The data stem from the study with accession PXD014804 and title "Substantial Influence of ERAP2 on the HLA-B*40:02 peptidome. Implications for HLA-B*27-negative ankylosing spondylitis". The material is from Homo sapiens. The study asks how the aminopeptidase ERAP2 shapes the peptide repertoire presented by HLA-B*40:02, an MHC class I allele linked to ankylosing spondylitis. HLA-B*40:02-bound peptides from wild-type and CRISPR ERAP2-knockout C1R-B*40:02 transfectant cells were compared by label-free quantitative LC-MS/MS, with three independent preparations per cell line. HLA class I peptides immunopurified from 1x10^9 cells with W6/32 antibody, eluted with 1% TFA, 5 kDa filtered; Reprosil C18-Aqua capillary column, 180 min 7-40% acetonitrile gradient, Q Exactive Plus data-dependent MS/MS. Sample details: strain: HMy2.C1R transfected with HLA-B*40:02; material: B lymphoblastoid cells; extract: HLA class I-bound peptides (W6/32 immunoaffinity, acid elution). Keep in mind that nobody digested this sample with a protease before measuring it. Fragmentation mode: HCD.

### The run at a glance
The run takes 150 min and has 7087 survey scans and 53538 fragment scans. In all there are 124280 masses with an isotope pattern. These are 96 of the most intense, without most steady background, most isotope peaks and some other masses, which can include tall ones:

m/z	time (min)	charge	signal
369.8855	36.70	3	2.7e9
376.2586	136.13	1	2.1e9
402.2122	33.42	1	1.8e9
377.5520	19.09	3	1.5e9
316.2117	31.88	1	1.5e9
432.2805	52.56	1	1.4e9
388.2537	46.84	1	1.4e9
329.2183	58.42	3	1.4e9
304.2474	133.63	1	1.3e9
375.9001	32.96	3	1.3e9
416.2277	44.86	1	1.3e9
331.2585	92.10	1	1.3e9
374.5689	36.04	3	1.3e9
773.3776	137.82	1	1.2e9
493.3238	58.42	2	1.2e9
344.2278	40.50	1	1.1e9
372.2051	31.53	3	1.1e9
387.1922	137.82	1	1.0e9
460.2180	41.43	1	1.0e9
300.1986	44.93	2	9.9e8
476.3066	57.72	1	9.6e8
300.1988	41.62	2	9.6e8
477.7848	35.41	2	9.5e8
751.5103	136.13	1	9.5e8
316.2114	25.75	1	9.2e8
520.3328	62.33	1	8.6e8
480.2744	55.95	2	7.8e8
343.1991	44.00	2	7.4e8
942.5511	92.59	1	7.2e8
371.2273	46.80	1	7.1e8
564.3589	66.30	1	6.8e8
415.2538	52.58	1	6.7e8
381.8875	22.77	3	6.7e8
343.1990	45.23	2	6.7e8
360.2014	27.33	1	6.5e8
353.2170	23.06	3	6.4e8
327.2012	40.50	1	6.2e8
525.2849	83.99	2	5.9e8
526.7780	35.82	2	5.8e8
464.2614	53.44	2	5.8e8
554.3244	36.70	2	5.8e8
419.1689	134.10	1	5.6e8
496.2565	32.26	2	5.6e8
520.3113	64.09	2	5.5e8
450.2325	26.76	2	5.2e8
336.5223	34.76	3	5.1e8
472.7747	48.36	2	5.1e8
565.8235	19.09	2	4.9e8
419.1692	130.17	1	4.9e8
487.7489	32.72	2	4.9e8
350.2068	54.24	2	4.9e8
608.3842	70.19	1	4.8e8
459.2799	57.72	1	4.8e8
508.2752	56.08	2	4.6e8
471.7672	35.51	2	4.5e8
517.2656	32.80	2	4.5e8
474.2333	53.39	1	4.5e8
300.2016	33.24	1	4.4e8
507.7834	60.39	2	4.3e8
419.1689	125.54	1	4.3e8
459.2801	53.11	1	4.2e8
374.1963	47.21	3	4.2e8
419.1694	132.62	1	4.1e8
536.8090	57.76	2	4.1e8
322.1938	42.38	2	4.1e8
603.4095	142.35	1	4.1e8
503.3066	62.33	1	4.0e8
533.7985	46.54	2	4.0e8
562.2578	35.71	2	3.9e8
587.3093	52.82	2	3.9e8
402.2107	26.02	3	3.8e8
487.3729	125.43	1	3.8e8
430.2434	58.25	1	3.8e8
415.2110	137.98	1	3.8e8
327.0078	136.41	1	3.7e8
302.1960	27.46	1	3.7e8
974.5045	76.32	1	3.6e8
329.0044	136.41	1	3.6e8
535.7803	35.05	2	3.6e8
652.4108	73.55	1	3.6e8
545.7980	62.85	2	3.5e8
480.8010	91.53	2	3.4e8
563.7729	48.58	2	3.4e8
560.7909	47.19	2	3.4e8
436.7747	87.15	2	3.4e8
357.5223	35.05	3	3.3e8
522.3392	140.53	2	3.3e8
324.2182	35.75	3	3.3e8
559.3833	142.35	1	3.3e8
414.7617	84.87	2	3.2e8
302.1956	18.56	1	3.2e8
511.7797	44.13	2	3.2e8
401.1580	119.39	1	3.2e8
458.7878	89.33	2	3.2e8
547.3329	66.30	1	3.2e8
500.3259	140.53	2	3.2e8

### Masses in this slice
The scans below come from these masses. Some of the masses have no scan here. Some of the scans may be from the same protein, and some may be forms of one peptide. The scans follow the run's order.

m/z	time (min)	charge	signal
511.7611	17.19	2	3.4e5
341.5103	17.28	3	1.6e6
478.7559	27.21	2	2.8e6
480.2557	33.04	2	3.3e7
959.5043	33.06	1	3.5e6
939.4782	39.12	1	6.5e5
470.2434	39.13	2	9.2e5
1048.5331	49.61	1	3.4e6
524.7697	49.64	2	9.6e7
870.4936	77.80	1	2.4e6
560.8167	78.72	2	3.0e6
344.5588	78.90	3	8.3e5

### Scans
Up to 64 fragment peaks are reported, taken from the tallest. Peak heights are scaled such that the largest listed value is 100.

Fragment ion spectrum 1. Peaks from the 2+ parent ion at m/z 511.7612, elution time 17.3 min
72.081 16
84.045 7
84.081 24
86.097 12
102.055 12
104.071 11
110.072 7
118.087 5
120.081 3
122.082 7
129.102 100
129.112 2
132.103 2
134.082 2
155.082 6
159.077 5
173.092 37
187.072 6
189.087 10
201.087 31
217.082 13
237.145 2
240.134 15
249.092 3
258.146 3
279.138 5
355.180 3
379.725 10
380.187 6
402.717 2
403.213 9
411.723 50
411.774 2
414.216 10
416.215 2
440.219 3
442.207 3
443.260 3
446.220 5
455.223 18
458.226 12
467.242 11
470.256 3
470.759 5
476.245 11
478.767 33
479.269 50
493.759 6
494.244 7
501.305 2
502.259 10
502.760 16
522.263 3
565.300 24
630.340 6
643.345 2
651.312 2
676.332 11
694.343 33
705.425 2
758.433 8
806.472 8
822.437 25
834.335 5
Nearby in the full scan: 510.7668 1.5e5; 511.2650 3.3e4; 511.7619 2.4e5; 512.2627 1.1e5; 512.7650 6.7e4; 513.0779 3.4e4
Peptide candidates: {"AEKEGKTM[Oxidation]L": "secure, 99%"}
Assigned peaks: 132.103 y1 +L; 279.138 y2 +M[Oxidation]; 380.187 y3 +T; 565.300 y5 +GK; 694.343 y6 +E; 822.437 y7 +K; 411.723 y7++; 476.245 y8++ +E; 201.087 b2 +AE; 458.226 b4 +KE; 643.345 b6 +GK; 446.220 b8++ +TM[Oxidation]; 501.305 y5-CH4SO; 676.332 y6-H2O; 379.725 y7-CH4SO++; 402.717 y7-H2O++; 403.213 y7-NH3++; 467.242 y8-H2O++; 440.219 b4-H2O; 173.092 a2; 502.760 precursor-H2O++; 416.215 internal EGKT; 443.260 internal KEGK; 84.045 imm. E-H2O; 84.081 imm. K-NH3; 86.097 imm. L/I; 102.055 imm. E

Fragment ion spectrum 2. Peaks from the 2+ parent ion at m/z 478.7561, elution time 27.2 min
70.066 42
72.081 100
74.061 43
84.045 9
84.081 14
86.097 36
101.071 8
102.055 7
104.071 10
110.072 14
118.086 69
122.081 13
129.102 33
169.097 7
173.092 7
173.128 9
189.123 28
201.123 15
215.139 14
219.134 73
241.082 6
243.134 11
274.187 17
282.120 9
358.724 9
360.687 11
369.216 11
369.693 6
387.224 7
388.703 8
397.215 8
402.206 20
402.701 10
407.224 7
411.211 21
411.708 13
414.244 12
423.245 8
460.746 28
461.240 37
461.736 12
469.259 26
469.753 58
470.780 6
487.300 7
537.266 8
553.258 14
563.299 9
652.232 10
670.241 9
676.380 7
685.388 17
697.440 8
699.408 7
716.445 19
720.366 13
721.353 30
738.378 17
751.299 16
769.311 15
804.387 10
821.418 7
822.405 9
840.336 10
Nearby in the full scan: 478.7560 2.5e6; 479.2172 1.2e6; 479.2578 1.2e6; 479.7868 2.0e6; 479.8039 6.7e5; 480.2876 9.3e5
Peptide candidates: {"QEKPSPATV": "secure, 99%"}
Assigned peaks: 118.086 y1 +V; 219.134 y2 +T; 387.224 y4 +PA; 699.408 y7 +KPS; 738.378 b7; 369.693 b7++; 201.123 y2-H2O; 369.216 y4-H2O; 241.082 b2-NH3; 553.258 b5-NH3; 720.366 b7-H2O; 721.353 b7-NH3; 360.687 b7-H2O++; 821.418 b8-H2O; 822.405 b8-NH3; 411.211 b8-H2O++; 411.708 b8-NH3++; 101.071 a1; 469.753 precursor-H2O++; 169.097 internal PA; 173.092 internal AT; 70.066 imm. P; 72.081 imm. V; 74.061 imm. T; 84.045 imm. E-H2O; 84.081 imm. K-NH3; 102.055 imm. E

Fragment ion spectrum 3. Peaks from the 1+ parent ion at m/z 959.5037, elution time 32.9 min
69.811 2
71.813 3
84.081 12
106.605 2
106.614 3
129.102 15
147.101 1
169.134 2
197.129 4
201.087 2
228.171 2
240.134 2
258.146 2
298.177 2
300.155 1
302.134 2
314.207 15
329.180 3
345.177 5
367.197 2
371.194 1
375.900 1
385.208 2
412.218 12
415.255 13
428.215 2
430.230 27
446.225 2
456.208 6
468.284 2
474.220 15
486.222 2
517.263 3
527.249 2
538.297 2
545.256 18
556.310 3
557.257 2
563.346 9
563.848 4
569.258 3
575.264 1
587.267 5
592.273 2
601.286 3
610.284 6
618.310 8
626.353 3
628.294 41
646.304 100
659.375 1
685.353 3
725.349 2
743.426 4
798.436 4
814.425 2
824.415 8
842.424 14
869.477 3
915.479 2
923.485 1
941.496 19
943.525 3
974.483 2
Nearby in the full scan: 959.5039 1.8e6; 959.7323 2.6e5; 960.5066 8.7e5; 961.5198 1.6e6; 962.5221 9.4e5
Peptide candidates: {"SEKEATPVV": "secure, 99%"}
Assigned peaks: 314.207 y3 +PVV; 415.255 y4 +T; 743.426 y7 +KEA; 345.177 b3 +SEK; 474.220 b4 +E; 545.256 b5 +A; 646.304 b6 +T; 842.424 b8 +PV; 468.284 y5-H2O; 456.208 b4-H2O; 527.249 b5-H2O; 628.294 b6-H2O; 725.349 b7-H2O; 824.415 b8-H2O; 446.225 a4; 517.263 a5; 618.310 a6; 814.425 a8; 941.496 precursor-H2O; 169.134 internal PV-CO; 197.129 internal PV; 201.087 internal EA; 240.134 internal EK-H2O; 258.146 internal EK; 298.177 internal TPV; 302.134 internal EAT; 329.180 internal KEA; 430.230 internal KEAT; 84.081 imm. K-NH3

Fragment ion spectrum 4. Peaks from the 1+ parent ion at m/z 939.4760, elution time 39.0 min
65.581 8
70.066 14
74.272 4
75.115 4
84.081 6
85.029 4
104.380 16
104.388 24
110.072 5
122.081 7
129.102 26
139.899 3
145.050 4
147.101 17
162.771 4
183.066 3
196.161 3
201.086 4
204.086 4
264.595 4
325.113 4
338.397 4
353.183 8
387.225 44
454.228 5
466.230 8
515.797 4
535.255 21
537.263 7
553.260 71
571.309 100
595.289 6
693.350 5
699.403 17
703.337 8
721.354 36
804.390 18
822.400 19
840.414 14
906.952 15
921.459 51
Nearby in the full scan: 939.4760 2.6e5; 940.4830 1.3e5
Relative to scan 2, the neutral mass is about 17.03 Da lighter. The peaks in common include that scan's y4 and y7. Shifted by that mass: that scan's b7 to 721.354.
Peptide candidates: {"[Gln->pyro-Glu]-QEKPSPATV": "secure, 99%"}
Assigned peaks: 387.225 y4; 571.309 y6 +PS; 699.403 y7 +K; 466.230 b4; 553.260 b5 +S; 721.354 b7 +PA; 822.400 b8 +T; 535.255 b5-H2O; 703.337 b7-H2O; 804.390 b8-H2O; 353.183 internal PSPA; 454.228 internal PSPAT; 70.066 imm. P; 84.081 imm. K-NH3

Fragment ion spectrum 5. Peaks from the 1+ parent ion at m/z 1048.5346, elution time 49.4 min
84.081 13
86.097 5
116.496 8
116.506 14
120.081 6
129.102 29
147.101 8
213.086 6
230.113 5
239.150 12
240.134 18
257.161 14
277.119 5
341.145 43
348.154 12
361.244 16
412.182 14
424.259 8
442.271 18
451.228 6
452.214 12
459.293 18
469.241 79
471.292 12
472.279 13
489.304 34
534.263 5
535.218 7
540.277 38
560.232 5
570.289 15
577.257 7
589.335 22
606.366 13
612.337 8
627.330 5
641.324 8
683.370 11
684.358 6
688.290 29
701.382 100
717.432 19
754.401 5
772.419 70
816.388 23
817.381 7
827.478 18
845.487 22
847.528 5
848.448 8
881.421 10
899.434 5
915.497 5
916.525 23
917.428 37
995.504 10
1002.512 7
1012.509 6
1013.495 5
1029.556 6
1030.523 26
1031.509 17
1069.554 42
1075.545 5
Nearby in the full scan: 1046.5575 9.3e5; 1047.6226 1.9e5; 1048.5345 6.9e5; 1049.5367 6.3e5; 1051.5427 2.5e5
Peptide candidates: {"FEAPDQKTL": "secure, 99%"}
Assigned peaks: 361.244 y3 +KTL; 489.304 y4 +Q; 701.382 y6 +PD; 772.419 y7 +A; 277.119 b2 +FE; 348.154 b3 +A; 560.232 b5 +PD; 688.290 b6 +Q; 816.388 b7 +K; 917.428 b8 +T; 471.292 y4-H2O; 472.279 y4-NH3; 683.370 y6-H2O; 684.358 y6-NH3; 754.401 y7-H2O; 899.434 b8-H2O; 1030.523 precursor-H2O; 1031.509 precursor-NH3; 213.086 internal PD; 257.161 internal QK; 341.145 internal PDQ; 412.182 internal APDQ; 469.241 internal PDQK; 570.289 internal PDQKT; 84.081 imm. K-NH3; 86.097 imm. L/I; 120.081 imm. F

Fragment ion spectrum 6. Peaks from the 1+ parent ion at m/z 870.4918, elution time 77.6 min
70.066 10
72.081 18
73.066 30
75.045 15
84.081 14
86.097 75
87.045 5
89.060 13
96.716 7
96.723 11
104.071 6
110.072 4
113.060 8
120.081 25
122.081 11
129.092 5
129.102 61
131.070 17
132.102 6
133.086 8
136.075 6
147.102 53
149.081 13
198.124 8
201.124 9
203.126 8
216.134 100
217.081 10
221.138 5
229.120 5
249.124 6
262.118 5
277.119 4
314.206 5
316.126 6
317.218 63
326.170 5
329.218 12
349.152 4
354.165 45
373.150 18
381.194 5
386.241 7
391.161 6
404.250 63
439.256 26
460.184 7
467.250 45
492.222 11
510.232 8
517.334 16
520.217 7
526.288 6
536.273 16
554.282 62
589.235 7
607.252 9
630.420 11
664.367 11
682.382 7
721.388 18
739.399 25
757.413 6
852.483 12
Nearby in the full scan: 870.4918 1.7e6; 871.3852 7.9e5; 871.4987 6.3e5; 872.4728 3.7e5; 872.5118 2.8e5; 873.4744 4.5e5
Peptide candidates: {"[Gln->pyro-Glu]-QELLSKGL": "probable, 90%", "[Gln->pyro-Glu]-QEIISKGL": "outside chance, 10%"}
Assigned peaks (first sequence): 132.102 y1 +L; 317.218 y3 +KG; 404.250 y4 +S; 517.334 y5 +L; 630.420 y6 +L; 354.165 b3 +[Gln->pyro-Glu]-QEL; 467.250 b4 +L; 554.282 b5 +S; 682.382 b6 +K; 739.399 b7 +G; 386.241 y4-H2O; 536.273 b5-H2O; 664.367 b6-H2O; 721.388 b7-H2O; 326.170 a3; 439.256 a4; 526.288 a5; 852.483 precursor-H2O; 198.124 internal SK-H2O; 201.124 internal LS; 216.134 internal SK; 314.206 internal LLS; 329.218 internal LSK; 84.081 imm. K-NH3; 86.097 imm. L/I

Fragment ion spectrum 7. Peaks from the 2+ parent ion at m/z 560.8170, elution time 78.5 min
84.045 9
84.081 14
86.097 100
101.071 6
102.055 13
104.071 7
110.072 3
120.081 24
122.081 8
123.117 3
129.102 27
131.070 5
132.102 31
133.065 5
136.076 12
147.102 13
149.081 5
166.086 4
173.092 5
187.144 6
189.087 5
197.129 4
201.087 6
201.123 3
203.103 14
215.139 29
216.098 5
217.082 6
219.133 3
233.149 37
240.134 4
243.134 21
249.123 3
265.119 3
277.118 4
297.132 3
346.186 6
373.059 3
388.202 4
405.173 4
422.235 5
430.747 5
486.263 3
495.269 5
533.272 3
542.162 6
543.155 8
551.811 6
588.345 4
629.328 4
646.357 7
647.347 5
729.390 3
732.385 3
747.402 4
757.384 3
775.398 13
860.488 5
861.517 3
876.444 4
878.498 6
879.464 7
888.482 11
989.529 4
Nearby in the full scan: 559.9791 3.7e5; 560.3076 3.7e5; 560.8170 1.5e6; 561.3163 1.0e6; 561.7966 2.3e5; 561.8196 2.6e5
Peptide candidates: {"LEKFEQLTL": "secure, 99%"}
Assigned peaks: 132.102 y1 +L; 233.149 y2 +T; 878.498 y7; 243.134 b2 +LE; 775.398 b6; 388.202 b6++; 888.482 b7 +L; 989.529 b8 +T; 495.269 b8++; 860.488 y7-H2O; 430.747 y7-H2O++; 629.328 b5-H2O; 757.384 b6-H2O; 486.263 b8-H2O++; 215.139 a2; 747.402 a6; 551.811 precursor-H2O++; 249.123 internal FE-CO; 277.118 internal FE; 533.272 internal KFEQ; 84.045 imm. E-H2O; 84.081 imm. K-NH3; 86.097 imm. L/I; 101.071 imm. Q; 102.055 imm. E; 120.081 imm. F

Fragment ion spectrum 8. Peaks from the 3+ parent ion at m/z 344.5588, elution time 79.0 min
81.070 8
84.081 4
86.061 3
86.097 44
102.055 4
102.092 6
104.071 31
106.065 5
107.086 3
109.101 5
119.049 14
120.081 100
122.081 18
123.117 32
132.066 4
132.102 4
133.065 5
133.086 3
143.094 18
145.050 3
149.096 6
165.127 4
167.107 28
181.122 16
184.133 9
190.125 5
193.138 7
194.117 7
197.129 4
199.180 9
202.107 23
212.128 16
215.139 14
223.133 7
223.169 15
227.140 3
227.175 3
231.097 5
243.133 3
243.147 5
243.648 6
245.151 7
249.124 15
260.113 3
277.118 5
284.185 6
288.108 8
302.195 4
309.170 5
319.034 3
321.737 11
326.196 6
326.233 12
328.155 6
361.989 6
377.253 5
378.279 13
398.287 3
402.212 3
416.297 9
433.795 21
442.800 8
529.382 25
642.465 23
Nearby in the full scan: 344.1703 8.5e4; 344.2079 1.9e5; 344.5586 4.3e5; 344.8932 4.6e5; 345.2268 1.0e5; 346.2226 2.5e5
Peptide candidates: {"EFLLLRKI": "probable, 90%"}
Assigned peaks: 132.102 y1 +I; 416.297 y3 +RK; 529.382 y4 +L; 642.465 y5 +L; 321.737 y5++; 378.279 y6++ +L; 277.118 b2 +EF; 398.287 y3-H2O; 102.055 a1; 249.124 a2; 84.081 imm. K-NH3; 86.097 imm. L/I; 120.081 imm. F

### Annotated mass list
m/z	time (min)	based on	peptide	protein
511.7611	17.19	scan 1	AEKEGKTM[Oxidation]L	ZNF654
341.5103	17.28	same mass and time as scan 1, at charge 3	AEKEGKTM[Oxidation]L	ZNF654
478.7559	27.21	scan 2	QEKPSPATV	PRRC2C
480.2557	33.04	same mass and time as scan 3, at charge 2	SEKEATPVV	PRRC2C
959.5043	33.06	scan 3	SEKEATPVV	PRRC2C
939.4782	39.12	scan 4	[Gln->pyro-Glu]-QEKPSPATV	PRRC2C
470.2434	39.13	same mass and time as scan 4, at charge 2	[Gln->pyro-Glu]-QEKPSPATV	PRRC2C
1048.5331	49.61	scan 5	FEAPDQKTL	PRRC2C
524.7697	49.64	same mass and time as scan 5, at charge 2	FEAPDQKTL	PRRC2C
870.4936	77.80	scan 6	[Gln->pyro-Glu]-QELLSKGL	RPS25 (or a close relative)
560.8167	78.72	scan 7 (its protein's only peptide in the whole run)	LEKFEQLTL	ALG1 (rests on one peptide)
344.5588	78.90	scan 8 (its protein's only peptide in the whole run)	EFLLLRKI	SEPTIN14P20 (rests on one peptide)

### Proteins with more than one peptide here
- Scans 2, 3, 4 and 5: 3 peptides of Protein PRRC2C (PRRC2C, Q9Y520). These scans cover residues 636-644, 896-904 and 2139-2147 of its 2896 residues.